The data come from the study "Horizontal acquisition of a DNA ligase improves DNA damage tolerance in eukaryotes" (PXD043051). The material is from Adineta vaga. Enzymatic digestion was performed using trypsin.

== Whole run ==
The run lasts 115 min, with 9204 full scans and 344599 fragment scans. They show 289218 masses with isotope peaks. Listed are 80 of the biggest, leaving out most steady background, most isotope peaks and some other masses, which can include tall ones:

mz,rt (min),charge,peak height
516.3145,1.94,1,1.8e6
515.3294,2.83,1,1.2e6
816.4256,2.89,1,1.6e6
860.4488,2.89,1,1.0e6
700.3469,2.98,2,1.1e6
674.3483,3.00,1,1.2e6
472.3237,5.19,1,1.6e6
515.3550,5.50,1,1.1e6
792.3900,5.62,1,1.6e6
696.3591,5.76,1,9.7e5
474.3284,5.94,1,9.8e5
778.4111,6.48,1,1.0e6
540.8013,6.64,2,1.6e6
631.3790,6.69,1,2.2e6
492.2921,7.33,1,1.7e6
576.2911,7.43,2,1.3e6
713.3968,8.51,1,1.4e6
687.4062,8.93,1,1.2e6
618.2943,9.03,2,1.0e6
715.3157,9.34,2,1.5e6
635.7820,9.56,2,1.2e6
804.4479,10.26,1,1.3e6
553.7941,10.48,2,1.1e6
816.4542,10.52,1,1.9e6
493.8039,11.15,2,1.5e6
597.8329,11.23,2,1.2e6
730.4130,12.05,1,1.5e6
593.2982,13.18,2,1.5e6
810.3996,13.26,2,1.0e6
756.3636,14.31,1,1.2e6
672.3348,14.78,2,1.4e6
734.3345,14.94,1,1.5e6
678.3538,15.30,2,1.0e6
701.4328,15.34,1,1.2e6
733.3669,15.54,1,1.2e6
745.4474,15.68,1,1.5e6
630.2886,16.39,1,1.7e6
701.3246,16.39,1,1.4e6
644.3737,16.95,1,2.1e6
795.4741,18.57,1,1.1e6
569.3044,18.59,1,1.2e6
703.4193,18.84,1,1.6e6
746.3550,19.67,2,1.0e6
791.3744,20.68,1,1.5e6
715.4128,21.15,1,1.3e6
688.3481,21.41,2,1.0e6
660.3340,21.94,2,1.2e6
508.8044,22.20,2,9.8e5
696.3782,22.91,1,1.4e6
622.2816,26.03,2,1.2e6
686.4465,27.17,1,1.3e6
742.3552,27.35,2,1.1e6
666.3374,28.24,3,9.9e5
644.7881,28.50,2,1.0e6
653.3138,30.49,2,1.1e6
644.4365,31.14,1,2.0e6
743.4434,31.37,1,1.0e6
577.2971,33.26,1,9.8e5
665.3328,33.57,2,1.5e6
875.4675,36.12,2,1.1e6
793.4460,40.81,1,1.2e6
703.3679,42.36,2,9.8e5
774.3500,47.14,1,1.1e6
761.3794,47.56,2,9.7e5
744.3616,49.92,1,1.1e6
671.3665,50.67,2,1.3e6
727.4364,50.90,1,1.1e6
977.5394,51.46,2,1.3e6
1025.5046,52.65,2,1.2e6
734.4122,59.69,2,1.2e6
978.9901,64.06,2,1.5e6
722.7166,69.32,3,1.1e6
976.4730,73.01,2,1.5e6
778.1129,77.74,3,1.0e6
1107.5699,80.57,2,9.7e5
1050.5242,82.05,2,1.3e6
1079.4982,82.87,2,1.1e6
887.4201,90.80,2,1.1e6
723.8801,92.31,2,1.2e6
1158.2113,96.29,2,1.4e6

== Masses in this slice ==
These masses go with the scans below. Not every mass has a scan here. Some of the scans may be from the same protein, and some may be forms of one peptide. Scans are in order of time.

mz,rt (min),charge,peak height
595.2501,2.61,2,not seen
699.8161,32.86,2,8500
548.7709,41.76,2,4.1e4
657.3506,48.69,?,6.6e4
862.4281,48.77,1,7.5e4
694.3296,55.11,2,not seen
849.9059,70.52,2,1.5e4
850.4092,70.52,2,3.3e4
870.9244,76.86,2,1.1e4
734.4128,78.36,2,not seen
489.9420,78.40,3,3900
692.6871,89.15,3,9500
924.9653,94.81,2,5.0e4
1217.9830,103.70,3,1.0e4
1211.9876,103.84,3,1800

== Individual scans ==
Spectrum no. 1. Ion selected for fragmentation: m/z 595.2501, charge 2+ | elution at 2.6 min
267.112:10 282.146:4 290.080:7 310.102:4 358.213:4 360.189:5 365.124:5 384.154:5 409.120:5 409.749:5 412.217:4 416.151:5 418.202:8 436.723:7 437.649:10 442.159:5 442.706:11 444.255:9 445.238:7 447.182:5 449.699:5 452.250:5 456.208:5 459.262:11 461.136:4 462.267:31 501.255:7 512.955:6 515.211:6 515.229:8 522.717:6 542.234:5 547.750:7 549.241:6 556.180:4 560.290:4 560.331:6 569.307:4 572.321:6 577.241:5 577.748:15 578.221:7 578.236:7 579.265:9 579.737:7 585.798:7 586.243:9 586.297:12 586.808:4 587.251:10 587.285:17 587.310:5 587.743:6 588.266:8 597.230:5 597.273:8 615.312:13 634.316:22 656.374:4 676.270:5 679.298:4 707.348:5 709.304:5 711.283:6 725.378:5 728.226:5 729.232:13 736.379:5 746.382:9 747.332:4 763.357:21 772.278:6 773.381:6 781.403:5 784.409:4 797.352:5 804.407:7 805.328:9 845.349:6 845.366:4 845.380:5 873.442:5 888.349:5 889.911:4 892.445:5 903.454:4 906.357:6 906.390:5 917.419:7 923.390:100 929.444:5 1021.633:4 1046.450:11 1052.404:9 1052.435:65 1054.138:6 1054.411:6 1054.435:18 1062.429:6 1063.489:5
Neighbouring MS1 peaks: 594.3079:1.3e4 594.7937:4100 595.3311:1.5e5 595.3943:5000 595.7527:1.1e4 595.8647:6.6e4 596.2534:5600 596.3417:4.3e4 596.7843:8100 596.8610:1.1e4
First choice: HEC(cam)EGESSVR
Confidence: 0.65
Could also be: none close
Peaks accounted for: y6 at 634.316 | y7 at 763.357 | y8 at 923.390 | y9 at 1052.435 | b2 at 267.112 | b4 at 556.180 | y8-NH3 at 906.357 | parent-H2O^2 at 586.243

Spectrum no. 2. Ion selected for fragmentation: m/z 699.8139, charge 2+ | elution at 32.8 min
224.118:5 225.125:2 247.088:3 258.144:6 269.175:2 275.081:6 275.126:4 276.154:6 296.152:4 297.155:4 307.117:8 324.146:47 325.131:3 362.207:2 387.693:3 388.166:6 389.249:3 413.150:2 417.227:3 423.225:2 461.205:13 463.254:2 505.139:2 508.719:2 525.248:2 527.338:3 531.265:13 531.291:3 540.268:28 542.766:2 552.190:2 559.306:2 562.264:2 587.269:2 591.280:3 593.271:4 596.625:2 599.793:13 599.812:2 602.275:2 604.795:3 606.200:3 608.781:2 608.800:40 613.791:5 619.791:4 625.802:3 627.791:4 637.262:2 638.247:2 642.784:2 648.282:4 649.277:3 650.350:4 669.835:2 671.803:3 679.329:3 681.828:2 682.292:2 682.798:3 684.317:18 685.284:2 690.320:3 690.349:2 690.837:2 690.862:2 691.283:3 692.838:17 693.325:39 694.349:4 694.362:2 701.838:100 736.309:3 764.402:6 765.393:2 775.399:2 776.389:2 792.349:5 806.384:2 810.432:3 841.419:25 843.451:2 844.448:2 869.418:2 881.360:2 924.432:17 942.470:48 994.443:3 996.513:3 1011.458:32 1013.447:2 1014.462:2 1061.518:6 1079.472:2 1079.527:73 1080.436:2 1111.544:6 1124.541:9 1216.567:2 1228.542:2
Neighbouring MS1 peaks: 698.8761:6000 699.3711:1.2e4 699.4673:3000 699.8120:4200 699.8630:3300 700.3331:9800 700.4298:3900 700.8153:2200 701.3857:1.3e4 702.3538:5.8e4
First choice: NC(cam)ISC(cam)NNFIEK
Confidence: 0.90
Could also be: none close
Peaks accounted for: y2 at 276.154 | y5 at 650.350 | y6 at 764.402 | y7 at 924.432 | y8 at 1011.458 | y9 at 1124.541 | y10^2 at 642.784 | b2 at 275.081 | b3 at 388.166 | y2-H2O at 258.144 | y8-NH3 at 994.443 | a2 at 247.088

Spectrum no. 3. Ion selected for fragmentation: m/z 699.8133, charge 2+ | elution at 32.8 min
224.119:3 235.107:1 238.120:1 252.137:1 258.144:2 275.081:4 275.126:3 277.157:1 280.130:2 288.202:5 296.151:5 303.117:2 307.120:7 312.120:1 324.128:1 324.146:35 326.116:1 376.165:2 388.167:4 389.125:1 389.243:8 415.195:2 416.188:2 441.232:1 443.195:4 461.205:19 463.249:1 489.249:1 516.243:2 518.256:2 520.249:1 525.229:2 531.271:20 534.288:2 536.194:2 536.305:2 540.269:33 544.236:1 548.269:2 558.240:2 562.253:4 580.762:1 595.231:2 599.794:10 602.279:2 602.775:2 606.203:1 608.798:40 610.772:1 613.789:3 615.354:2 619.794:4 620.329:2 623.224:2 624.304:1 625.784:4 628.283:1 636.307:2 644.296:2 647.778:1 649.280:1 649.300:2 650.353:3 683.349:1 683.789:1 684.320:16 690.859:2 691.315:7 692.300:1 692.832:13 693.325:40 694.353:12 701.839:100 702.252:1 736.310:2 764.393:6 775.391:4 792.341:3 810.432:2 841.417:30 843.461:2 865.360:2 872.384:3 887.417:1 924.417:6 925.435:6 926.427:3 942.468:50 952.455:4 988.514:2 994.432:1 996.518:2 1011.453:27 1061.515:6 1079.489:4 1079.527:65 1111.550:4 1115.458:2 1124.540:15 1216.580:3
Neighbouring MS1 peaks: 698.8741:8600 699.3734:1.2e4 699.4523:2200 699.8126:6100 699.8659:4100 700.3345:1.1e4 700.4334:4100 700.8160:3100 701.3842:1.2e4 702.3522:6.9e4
Same precursor as scan 2 and at about the same time. Shared peaks include that scan's b2, b3, y5, y6, y7, y8 and y9.
First choice: NC(cam)ISC(cam)NNFIEK
Confidence: 0.90
Could also be: none close
Peaks accounted for: y3 at 389.243 | y4 at 536.305 | y5 at 650.353 | y6 at 764.393 | y7 at 924.417 | y8 at 1011.453 | y9 at 1124.540 | b2 at 275.081 | b3 at 388.167 | y2-H2O at 258.144 | y8-NH3 at 994.432

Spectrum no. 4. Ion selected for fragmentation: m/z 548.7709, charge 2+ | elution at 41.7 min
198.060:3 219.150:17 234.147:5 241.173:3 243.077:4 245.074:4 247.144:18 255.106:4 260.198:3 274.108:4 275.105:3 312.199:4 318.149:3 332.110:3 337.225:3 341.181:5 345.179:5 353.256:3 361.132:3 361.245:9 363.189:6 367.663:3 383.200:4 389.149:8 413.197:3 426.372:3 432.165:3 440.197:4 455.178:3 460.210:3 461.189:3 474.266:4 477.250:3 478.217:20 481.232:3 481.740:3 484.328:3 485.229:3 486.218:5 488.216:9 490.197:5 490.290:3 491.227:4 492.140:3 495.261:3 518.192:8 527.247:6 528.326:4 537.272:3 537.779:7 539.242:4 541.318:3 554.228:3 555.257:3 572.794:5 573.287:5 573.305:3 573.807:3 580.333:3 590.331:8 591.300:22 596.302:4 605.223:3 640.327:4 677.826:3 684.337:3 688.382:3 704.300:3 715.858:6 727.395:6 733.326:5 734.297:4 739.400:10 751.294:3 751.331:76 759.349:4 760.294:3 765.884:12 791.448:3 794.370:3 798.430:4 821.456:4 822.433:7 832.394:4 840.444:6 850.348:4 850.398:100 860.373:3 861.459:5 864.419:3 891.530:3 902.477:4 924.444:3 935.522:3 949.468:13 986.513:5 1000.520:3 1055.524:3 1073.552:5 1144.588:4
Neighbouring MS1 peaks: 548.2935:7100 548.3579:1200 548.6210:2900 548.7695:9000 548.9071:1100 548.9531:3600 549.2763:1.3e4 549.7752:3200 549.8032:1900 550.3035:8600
First choice: FVVC(cam)LDESK
Confidence: 0.99
Could also be: none close
Peaks accounted for: y2 at 234.147 | y3 at 363.189 | y4 at 478.217 | y5 at 591.300 | y6 at 751.331 | y7 at 850.398 | y8 at 949.468 | b2 at 247.144 | y3-H2O at 345.179 | y4-H2O at 460.210 | y4-NH3 at 461.189 | y5-H2O at 573.287 | y6-H2O at 733.326 | y6-NH3 at 734.297 | y7-H2O at 832.394 | a2 at 219.150 | int DES at 332.110 | int C(cam)LD at 389.149 | int VC(cam)LD at 488.216 | int C(cam)LDE at 518.192

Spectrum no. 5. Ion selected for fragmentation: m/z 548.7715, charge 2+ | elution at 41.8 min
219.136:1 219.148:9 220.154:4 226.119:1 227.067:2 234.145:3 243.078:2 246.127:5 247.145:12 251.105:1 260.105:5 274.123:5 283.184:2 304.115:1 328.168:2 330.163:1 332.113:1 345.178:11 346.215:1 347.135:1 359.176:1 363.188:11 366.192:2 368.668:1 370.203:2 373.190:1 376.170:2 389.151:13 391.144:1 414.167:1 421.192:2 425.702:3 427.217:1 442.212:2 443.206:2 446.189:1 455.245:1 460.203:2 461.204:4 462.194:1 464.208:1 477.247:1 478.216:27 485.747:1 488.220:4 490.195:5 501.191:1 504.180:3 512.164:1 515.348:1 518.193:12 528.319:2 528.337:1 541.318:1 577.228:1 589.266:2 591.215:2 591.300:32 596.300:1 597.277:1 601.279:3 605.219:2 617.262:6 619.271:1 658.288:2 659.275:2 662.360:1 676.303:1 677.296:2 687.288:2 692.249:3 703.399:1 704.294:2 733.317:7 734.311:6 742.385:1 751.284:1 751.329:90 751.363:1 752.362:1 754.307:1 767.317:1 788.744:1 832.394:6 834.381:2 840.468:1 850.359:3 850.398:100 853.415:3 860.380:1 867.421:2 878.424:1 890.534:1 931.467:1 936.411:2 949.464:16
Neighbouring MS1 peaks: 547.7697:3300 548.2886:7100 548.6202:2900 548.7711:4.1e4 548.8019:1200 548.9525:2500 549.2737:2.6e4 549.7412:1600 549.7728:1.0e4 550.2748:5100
Same precursor as scan 4 and at about the same time. Recurring here: scan 4's b2, y2, y3, y4, y5, y6, y7 and y8.
First choice: FVVC(cam)LDESK
Confidence: 0.99
Could also be: none close
Peaks accounted for: y2 at 234.145 | y3 at 363.188 | y4 at 478.216 | y5 at 591.300 | y6 at 751.329 | y6^2 at 376.170 | y7 at 850.398 | y7^2 at 425.702 | y8 at 949.464 | b2 at 247.145 | b3 at 346.215 | y3-H2O at 345.178 | y4-H2O at 460.203 | y6-H2O at 733.317 | y6-NH3 at 734.311 | y7-H2O at 832.394 | y8-H2O at 931.467 | a2 at 219.148 | int C(cam)L-CO at 246.127 | int VC(cam) at 260.105 | int C(cam)L at 274.123 | int VVC(cam) at 359.176 | int VC(cam)L at 373.190 | int C(cam)LD at 389.151 | int VC(cam)LD at 488.220 | int C(cam)LDE at 518.193

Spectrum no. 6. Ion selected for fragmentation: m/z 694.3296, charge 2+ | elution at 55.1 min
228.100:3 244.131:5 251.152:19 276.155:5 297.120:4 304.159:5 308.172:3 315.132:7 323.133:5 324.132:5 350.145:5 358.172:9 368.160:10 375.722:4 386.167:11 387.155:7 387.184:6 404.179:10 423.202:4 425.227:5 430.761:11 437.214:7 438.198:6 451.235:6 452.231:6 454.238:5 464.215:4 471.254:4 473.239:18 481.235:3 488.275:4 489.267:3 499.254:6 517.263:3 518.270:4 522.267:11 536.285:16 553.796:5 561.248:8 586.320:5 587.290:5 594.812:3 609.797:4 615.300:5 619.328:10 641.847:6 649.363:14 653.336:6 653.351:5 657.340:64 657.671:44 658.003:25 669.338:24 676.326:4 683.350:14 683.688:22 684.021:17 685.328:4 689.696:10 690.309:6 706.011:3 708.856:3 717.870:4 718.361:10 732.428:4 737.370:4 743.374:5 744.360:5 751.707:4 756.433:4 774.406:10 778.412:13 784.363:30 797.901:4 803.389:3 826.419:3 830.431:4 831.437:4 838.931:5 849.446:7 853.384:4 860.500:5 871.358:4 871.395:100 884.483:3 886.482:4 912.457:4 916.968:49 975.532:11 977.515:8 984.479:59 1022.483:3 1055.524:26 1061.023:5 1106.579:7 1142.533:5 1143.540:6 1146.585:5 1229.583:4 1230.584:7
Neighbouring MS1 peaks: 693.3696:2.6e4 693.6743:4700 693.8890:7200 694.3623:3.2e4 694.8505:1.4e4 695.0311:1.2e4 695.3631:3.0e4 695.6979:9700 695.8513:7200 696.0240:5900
First choice: not identified

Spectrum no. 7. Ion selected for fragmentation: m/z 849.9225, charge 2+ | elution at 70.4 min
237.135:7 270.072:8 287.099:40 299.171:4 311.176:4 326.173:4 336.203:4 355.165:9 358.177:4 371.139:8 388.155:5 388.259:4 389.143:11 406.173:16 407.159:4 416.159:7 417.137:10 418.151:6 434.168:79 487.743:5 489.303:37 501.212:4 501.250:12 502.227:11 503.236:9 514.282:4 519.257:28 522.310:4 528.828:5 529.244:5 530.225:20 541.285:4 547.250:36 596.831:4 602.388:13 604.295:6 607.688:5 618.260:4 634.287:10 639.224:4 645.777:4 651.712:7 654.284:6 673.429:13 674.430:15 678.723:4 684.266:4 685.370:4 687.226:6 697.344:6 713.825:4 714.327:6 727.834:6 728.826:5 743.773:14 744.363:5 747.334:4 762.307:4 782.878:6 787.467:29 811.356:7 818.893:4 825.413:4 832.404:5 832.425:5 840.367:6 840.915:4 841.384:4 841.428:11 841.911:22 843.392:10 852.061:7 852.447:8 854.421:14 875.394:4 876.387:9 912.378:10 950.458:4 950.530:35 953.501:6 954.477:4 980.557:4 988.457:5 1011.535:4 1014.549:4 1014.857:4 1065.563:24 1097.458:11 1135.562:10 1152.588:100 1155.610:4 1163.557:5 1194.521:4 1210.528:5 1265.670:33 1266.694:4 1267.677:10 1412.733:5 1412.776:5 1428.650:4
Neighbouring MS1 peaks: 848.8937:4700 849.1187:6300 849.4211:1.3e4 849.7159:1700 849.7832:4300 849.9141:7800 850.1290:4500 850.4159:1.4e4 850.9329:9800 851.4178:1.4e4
First choice: NGDFISDYNAITQIK
Confidence: 0.99
Could also be: none close
Peaks accounted for: y3 at 388.259 | y4 at 489.303 | y5 at 602.388 | y6 at 673.429 | y7 at 787.467 | y8 at 950.530 | y9 at 1065.563 | y10 at 1152.588 | y11 at 1265.670 | y12 at 1412.733 | b3 at 287.099 | b4 at 434.168 | b5 at 547.250 | b6 at 634.287 | b8 at 912.378 | b10 at 1097.458 | b11 at 1210.528 | y10-NH3 at 1135.562 | b3-NH3 at 270.072 | b4-H2O at 416.159 | b4-NH3 at 417.137 | b5-H2O at 529.244 | b5-NH3 at 530.225 | a4 at 406.173 | a5 at 519.257 | parent-H2O^2 at 840.915 | int NAI at 299.171

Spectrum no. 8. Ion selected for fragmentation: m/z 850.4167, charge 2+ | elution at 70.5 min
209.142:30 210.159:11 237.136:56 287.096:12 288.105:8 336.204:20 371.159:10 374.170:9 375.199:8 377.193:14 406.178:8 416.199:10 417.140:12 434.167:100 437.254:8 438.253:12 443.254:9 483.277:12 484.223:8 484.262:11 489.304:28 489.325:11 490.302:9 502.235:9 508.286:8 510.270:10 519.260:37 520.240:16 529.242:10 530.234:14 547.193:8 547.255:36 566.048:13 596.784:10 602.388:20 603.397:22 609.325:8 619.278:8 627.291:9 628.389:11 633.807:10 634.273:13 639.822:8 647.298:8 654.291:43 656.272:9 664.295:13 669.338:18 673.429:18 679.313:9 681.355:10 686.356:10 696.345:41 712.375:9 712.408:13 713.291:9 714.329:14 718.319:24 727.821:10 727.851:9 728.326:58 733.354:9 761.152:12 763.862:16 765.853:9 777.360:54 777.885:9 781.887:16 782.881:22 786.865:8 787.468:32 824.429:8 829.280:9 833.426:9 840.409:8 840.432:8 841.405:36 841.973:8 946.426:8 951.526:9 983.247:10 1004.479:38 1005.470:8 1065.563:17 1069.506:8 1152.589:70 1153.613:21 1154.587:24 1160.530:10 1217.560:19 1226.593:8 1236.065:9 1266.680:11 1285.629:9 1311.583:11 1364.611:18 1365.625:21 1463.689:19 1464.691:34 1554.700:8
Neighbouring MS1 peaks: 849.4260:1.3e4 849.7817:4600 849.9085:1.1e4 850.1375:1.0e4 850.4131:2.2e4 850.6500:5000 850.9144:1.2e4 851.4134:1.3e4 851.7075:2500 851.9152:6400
First choice: NGDFISDYNAITQIK picked at isotope +1
Confidence: 0.90
Could also be: none close
Peaks accounted for: y4 at 489.304 | y5 at 602.388 | y6 at 673.429 | y7 at 787.468 | y9 at 1065.563 | y10 at 1152.589 | b3 at 287.096 | b4 at 434.167 | b5 at 547.255 | b12 at 1311.583 | b4-NH3 at 417.140 | b5-H2O at 529.242 | a5 at 519.260 | parent-NH3^2 at 841.405

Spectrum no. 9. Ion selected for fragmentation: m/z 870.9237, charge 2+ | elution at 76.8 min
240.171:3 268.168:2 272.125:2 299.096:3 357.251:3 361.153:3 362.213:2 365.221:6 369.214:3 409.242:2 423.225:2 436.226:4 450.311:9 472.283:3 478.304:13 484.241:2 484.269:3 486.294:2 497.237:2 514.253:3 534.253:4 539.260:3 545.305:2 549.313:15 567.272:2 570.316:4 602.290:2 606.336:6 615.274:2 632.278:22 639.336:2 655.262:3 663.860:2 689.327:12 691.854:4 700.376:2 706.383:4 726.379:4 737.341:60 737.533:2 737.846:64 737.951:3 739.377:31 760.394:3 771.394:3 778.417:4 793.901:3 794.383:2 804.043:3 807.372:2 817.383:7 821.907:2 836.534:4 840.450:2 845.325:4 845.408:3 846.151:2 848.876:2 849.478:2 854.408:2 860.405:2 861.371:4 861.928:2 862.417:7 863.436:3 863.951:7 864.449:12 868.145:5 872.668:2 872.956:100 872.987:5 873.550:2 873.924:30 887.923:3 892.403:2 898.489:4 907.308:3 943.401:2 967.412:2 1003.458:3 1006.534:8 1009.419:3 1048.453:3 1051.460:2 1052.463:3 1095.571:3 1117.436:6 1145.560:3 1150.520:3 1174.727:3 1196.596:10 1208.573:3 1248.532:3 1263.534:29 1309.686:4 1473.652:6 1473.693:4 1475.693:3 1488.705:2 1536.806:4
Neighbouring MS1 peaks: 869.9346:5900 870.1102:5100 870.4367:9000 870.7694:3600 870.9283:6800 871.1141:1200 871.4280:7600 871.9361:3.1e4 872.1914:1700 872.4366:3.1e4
First choice: GPIPLPDDDDSFDPIK
Confidence: 0.90
Could also be: none close
Peaks accounted for: y3 at 357.251 | y4 at 472.283 | y6 at 706.383 | y9 at 1051.460 | y11 at 1263.534 | y11^2 at 632.278 | y13 at 1473.693 | y13^2 at 737.341 | y14^2 at 793.901 | b3 at 268.168 | b4 at 365.221 | b5 at 478.304 | a3 at 240.171 | a5 at 450.311 | parent-H2O^2 at 861.928 | parent-NH3^2 at 862.417 | int PLPD at 423.225 | y13^2 M+1 at 737.846

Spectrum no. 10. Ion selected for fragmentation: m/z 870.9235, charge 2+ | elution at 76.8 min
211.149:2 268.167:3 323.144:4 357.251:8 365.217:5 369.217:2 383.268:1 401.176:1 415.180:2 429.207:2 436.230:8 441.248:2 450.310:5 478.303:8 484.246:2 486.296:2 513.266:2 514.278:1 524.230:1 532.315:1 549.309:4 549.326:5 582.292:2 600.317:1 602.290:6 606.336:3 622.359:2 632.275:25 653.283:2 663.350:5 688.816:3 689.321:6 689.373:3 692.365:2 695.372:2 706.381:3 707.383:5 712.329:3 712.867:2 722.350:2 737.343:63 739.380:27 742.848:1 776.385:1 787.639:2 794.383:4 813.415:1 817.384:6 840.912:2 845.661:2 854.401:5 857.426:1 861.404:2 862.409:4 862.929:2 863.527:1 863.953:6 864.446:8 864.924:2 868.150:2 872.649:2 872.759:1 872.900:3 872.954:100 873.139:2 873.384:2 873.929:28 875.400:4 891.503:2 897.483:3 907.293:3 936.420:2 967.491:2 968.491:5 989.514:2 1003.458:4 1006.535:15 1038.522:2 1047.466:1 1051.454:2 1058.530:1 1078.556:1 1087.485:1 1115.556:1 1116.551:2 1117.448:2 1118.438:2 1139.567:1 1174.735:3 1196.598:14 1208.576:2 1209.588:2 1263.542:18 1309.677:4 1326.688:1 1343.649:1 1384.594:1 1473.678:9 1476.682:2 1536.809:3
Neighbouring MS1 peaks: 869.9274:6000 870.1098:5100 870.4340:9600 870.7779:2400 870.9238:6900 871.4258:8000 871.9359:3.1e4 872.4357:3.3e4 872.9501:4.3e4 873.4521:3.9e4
The same precursor as scan 9 and at about the same time. Shared peaks include scan 9's b5, y3, y6, y9, y11, y11^2, y13 and y13^2.
First choice: GPIPLPDDDDSFDPIK
Confidence: 0.90
Could also be: none close
Peaks accounted for: y3 at 357.251 | y6 at 706.381 | y9 at 1051.454 | y11 at 1263.542 | y11^2 at 632.275 | y12^2 at 688.816 | y13 at 1473.678 | y13^2 at 737.343 | b3 at 268.167 | b4 at 365.217 | b5 at 478.303 | b13 at 1384.594 | a5 at 450.310 | parent-NH3^2 at 862.409 | int PLPDDD at 653.283

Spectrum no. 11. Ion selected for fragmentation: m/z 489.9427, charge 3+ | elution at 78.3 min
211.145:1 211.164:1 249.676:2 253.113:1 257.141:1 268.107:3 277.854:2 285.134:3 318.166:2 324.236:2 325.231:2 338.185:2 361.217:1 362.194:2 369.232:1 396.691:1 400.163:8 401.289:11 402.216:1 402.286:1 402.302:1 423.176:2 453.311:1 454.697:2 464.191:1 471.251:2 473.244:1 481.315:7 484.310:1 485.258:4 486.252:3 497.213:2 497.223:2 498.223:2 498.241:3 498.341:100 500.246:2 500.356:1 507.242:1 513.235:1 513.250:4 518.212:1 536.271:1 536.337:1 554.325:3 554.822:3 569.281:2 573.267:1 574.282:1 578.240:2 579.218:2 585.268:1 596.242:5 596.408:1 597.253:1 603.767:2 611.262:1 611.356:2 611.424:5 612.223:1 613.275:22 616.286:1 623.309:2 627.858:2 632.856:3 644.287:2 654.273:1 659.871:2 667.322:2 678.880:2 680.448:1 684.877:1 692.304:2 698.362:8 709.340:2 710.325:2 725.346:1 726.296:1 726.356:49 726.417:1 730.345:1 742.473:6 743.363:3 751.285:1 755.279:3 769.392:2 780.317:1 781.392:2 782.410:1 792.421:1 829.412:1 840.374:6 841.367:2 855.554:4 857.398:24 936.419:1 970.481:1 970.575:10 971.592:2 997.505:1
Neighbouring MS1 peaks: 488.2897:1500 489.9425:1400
First choice: NVFHDIMIPLIR
Confidence: 0.99
Could also be: none close
Peaks accounted for: y3 at 401.289 | y4 at 498.341 | y4^2 at 249.676 | y5 at 611.424 | y6 at 742.473 | y7 at 855.554 | y8 at 970.575 | y9^2 at 554.325 | y10^2 at 627.858 | b4 at 498.241 | b5 at 613.275 | b6 at 726.356 | b7 at 857.398 | b8 at 970.481 | y4-NH3 at 481.315 | b5-NH3 at 596.242 | b6-NH3 at 709.340 | b7-NH3 at 840.374 | a6 at 698.362 | int IP at 211.145 | int FH-CO at 257.141 | int FH at 285.134 | int FHD at 400.163 | int DIMI at 473.244 | int FHDI at 513.250 | y9^2 M+1 at 554.822

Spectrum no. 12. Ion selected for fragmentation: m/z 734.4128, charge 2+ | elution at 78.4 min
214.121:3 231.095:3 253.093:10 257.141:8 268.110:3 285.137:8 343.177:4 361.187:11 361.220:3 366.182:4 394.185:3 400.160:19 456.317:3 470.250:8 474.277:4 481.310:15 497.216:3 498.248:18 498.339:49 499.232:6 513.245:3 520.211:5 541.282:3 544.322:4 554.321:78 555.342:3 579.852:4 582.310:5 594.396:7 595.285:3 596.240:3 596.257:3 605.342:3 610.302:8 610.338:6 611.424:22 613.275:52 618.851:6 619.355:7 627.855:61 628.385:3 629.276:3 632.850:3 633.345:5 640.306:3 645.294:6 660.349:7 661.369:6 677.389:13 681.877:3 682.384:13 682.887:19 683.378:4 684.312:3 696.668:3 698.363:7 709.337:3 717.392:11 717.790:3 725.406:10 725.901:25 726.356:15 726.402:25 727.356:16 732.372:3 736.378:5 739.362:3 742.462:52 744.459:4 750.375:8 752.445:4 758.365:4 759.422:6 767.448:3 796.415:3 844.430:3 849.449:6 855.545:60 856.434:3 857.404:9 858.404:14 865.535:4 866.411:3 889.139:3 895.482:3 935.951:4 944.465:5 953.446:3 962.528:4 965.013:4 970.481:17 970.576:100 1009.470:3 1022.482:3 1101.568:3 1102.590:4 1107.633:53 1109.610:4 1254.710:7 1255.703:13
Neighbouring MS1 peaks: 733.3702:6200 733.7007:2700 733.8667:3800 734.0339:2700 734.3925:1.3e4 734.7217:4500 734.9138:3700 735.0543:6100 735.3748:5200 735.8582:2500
The same neutral mass as scan 11, at another charge and at about the same time. Shared peaks include that scan's b8, y4, y5, y6, y7, y8, y9^2 and y10^2.
First choice: NVFHDIMIPLIR
Confidence: 0.99
Could also be: none close
Peaks accounted for: y4 at 498.339 | y5 at 611.424 | y6 at 742.462 | y7 at 855.545 | y8 at 970.576 | y9 at 1107.633 | y9^2 at 554.321 | y10 at 1254.710 | y10^2 at 627.855 | y11^2 at 677.389 | b2 at 214.121 | b3 at 361.187 | b4 at 498.248 | b5 at 613.275 | b6 at 726.356 | b7 at 857.404 | b8 at 970.481 | y4-NH3 at 481.310 | y5-NH3 at 594.396 | y10-H2O^2 at 618.851 | b3-H2O at 343.177 | b6-NH3 at 709.337 | b8-NH3 at 953.446 | a4 at 470.250 | a6 at 698.363 | parent-H2O^2 at 725.406 | parent-NH3^2 at 725.901 | int HD at 253.093 | int FHD at 400.160 | int HDIM at 497.216 | int VFHD at 499.232 | int FHDI at 513.245 | y10-H2O^2 M+1 at 619.355 | parent-NH3^2 M+1 at 726.402

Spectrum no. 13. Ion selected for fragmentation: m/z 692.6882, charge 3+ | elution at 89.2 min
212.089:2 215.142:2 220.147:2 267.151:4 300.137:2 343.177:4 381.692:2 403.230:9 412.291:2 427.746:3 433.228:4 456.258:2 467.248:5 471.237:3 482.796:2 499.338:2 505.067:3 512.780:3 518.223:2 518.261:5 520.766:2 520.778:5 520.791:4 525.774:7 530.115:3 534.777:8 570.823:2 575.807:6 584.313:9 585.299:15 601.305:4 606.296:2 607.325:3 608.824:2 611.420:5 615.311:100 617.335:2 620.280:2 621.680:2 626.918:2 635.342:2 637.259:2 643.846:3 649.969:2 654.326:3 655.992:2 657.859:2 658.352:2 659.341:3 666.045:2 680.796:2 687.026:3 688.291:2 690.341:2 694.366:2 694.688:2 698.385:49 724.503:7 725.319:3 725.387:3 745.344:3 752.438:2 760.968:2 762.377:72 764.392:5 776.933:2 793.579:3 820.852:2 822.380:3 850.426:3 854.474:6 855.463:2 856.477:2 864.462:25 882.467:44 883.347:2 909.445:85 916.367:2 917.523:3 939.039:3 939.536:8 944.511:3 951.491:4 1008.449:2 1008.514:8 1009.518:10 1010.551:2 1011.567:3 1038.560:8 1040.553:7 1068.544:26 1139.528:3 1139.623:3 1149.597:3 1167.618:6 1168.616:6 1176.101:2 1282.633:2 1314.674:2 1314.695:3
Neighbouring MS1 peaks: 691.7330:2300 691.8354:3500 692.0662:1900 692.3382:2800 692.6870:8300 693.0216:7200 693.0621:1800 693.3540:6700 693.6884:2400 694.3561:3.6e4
First choice: ARLDELPSWVFFPDVER
Confidence: 0.99
Could also be: none close
Peaks accounted for: y3 at 403.230 | y4 at 518.261 | y5 at 615.311 | y6 at 762.377 | y6^2 at 381.692 | y7 at 909.445 | y8 at 1008.514 | b4 at 456.258 | b5 at 585.299 | b6 at 698.385 | b8 at 882.467 | b9 at 1068.544 | b9^2 at 534.777 | b10 at 1167.618 | b10^2 at 584.313 | b11 at 1314.674 | y6-NH3 at 745.344 | b8-H2O at 864.462 | b8-NH3^2 at 433.228 | b9-H2O^2 at 525.774 | b10-H2O at 1149.597 | b10-NH3^2 at 575.807 | a8 at 854.474 | a9 at 1040.553 | a10 at 1139.623 | y8 M+1 at 1009.518 | b10 M+1 at 1168.616

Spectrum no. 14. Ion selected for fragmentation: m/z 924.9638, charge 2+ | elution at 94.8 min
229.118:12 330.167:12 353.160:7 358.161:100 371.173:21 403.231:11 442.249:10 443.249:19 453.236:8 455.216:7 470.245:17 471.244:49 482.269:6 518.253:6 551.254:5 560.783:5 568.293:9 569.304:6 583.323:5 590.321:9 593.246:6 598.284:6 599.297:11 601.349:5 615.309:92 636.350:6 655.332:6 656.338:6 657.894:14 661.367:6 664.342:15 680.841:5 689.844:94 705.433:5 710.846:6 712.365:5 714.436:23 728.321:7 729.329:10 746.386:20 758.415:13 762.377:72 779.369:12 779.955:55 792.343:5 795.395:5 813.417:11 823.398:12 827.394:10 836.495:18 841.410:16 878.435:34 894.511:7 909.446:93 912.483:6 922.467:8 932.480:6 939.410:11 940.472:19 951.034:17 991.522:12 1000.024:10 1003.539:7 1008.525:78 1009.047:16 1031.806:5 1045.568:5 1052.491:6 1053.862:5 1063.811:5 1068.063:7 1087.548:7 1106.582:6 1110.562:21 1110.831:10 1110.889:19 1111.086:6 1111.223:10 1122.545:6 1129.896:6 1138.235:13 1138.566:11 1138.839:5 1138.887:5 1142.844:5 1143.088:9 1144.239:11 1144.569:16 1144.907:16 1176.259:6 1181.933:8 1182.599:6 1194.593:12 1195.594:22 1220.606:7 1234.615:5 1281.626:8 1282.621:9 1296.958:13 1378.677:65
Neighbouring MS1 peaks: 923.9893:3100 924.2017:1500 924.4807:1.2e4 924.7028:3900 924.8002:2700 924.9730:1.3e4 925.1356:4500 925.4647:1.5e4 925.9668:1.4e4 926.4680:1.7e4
Compared with scan 13, the neutral mass is about 227.13 Da lighter. Shared peaks include that scan's y3, y4, y5, y6, y7 and y8. Moved by the same mass: that scan's b5 to 358.161 (b3 here), b6 to 471.244 (b4 here), b8 to 655.332 (b6 here), b9 to 841.410 (b7 here), b10 to 940.472 (b8 here).
First choice: LDELPSWVFFPDVER
Confidence: 0.99
Could also be: none close
Peaks accounted for: y3 at 403.231 | y4 at 518.253 | y5 at 615.309 | y6 at 762.377 | y7 at 909.446 | y8 at 1008.525 | y9 at 1194.593 | y10 at 1281.626 | y11 at 1378.677 | y11^2 at 689.844 | y12^2 at 746.386 | b2 at 229.118 | b3 at 358.161 | b4 at 471.244 | b5 at 568.293 | b6 at 655.332 | b7 at 841.410 | b8 at 940.472 | b9 at 1087.548 | b10 at 1234.615 | y5-NH3 at 598.284 | y11-H2O^2 at 680.841 | b4-H2O at 453.236 | b7-H2O at 823.398 | b8-H2O at 922.467 | a3 at 330.167 | a4 at 443.249 | a7 at 813.417 | a8 at 912.483 | int PSW-H2O at 353.160 | int PSW at 371.173 | int DELP at 455.216 | y10 M+1 at 1282.621

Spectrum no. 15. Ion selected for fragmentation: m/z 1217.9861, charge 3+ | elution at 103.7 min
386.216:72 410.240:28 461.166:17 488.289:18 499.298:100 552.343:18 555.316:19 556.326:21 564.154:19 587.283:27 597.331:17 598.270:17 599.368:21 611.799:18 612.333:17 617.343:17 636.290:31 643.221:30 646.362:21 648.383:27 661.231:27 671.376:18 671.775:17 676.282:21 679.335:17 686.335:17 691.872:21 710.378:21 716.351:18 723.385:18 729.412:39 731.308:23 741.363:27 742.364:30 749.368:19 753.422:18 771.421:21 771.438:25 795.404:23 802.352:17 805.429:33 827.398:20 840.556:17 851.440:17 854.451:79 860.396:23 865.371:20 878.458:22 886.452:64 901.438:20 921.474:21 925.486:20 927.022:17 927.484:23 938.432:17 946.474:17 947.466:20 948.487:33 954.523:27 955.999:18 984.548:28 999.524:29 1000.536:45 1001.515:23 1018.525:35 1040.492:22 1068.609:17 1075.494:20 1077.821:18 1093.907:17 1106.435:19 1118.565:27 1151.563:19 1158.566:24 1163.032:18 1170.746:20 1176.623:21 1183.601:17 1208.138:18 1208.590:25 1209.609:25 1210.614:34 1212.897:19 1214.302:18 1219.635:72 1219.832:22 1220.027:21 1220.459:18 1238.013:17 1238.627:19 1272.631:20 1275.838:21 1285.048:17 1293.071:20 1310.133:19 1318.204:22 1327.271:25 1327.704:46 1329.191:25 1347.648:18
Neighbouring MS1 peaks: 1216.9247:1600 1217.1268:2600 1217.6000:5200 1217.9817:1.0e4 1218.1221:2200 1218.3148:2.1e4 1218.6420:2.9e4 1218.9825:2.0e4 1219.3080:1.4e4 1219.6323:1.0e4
First choice: LTDAGTLVDIPGLNDLMLVQINDIVASMMVLPNR
Confidence: 0.60
Could also be: none close
Peaks accounted for: y3 at 386.216 | y4 at 499.298 | y6 at 729.412 | y8 at 947.466 | y9 at 1018.525 | b8 at 771.421 | b9 at 886.452 | b10 at 999.524 | y12-H2O at 1327.704 | y24-H2O^2 at 1318.204 | b8-H2O at 753.422

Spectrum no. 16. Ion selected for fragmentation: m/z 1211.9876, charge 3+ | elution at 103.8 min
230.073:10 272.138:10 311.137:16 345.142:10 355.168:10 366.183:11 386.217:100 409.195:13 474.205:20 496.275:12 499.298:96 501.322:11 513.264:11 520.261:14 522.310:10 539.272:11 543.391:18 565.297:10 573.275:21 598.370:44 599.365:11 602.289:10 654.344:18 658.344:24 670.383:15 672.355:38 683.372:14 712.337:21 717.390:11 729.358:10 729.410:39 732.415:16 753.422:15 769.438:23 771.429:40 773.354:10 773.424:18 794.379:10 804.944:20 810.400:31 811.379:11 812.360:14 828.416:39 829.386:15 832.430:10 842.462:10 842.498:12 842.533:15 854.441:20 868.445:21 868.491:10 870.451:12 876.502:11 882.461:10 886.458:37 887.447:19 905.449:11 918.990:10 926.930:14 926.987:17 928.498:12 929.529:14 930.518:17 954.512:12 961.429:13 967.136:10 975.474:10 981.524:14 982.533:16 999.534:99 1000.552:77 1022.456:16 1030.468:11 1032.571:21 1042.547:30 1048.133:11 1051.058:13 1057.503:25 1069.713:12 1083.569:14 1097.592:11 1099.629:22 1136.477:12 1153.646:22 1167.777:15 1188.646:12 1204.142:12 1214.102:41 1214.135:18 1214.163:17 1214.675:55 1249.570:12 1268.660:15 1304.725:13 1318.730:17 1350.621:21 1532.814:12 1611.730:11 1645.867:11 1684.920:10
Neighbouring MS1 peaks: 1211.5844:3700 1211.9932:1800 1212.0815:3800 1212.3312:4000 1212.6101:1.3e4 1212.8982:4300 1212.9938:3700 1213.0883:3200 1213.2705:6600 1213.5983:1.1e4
First choice: LTDAGTLVDIPGLNDLMLVQINDIVASLMVLPNR
Confidence: 0.90
Could also be: none close
Peaks accounted for: y3 at 386.217 | y4 at 499.298 | y5 at 598.370 | y6 at 729.410 | y7 at 842.498 | y8 at 929.529 | y9 at 1000.552 | y10 at 1099.629 | b7 at 672.355 | b8 at 771.429 | b9 at 886.458 | b10 at 999.534 | y2-NH3 at 272.138 | y9-H2O at 982.533 | y14-NH3^2 at 769.438 | b7-H2O at 654.344 | b8-H2O at 753.422 | b9-H2O at 868.445 | b10-H2O at 981.524 | int TDAG at 345.142 | int NDLM at 474.205

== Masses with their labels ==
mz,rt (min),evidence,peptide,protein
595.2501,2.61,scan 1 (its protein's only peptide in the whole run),HEC(cam)EGESSVR (uncertain),"Uncharacterized protein (A0A814BBL6), if the peptide is right (rests on one peptide)"
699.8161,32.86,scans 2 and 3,NC(cam)ISC(cam)NNFIEK,RBR-type E3 ubiquitin transferase (A0A815SLY2)
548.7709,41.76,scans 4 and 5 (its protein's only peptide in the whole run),FVVC(cam)LDESK,EGF-like domain-containing protein (A0A815J373) (rests on one peptide)
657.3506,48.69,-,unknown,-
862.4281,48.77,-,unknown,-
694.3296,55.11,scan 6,unknown,-
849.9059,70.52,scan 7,NGDFISDYNAITQIK,RBR-type E3 ubiquitin transferase (A0A815SLY2)
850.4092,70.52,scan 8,NGDFISDYNAITQIK picked at isotope +1,RBR-type E3 ubiquitin transferase (A0A815SLY2)
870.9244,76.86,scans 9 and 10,GPIPLPDDDDSFDPIK,Complexin (A0A813ZZI5)
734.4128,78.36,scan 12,NVFHDIMIPLIR,Extended synaptotagmin-2 (A0A814E653)
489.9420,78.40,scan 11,NVFHDIMIPLIR,Extended synaptotagmin-2 (A0A814E653)
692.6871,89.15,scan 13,ARLDELPSWVFFPDVER,Extended synaptotagmin-2 (A0A814E653)
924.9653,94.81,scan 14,LDELPSWVFFPDVER,Extended synaptotagmin-2 (A0A814E653)
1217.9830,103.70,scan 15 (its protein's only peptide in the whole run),LTDAGTLVDIPGLNDLMLVQINDIVASMMVLPNR (uncertain),"Uncharacterized protein (A0A814E7C2), if the peptide is right (rests on one peptide)"
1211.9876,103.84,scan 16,LTDAGTLVDIPGLNDLMLVQINDIVASLMVLPNR,Extended synaptotagmin-2 (A0A814E653)

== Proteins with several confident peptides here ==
- Scans 2, 3, 7 and 8: 2 peptides of RBR-type E3 ubiquitin transferase (OKA104_LOCUS18563, A0A815SLY2, Adineta steineri). These scans cover residues 713-727 and 730-740 of its 949 residues.
- Scans 11, 12, 13, 14 and 16: 4 peptides of Extended synaptotagmin-2 (XAT740_LOCUS11365, A0A814E653, Adineta ricciae). These scans cover residues 141-157, 179-190 and 292-325 of its 871 residues.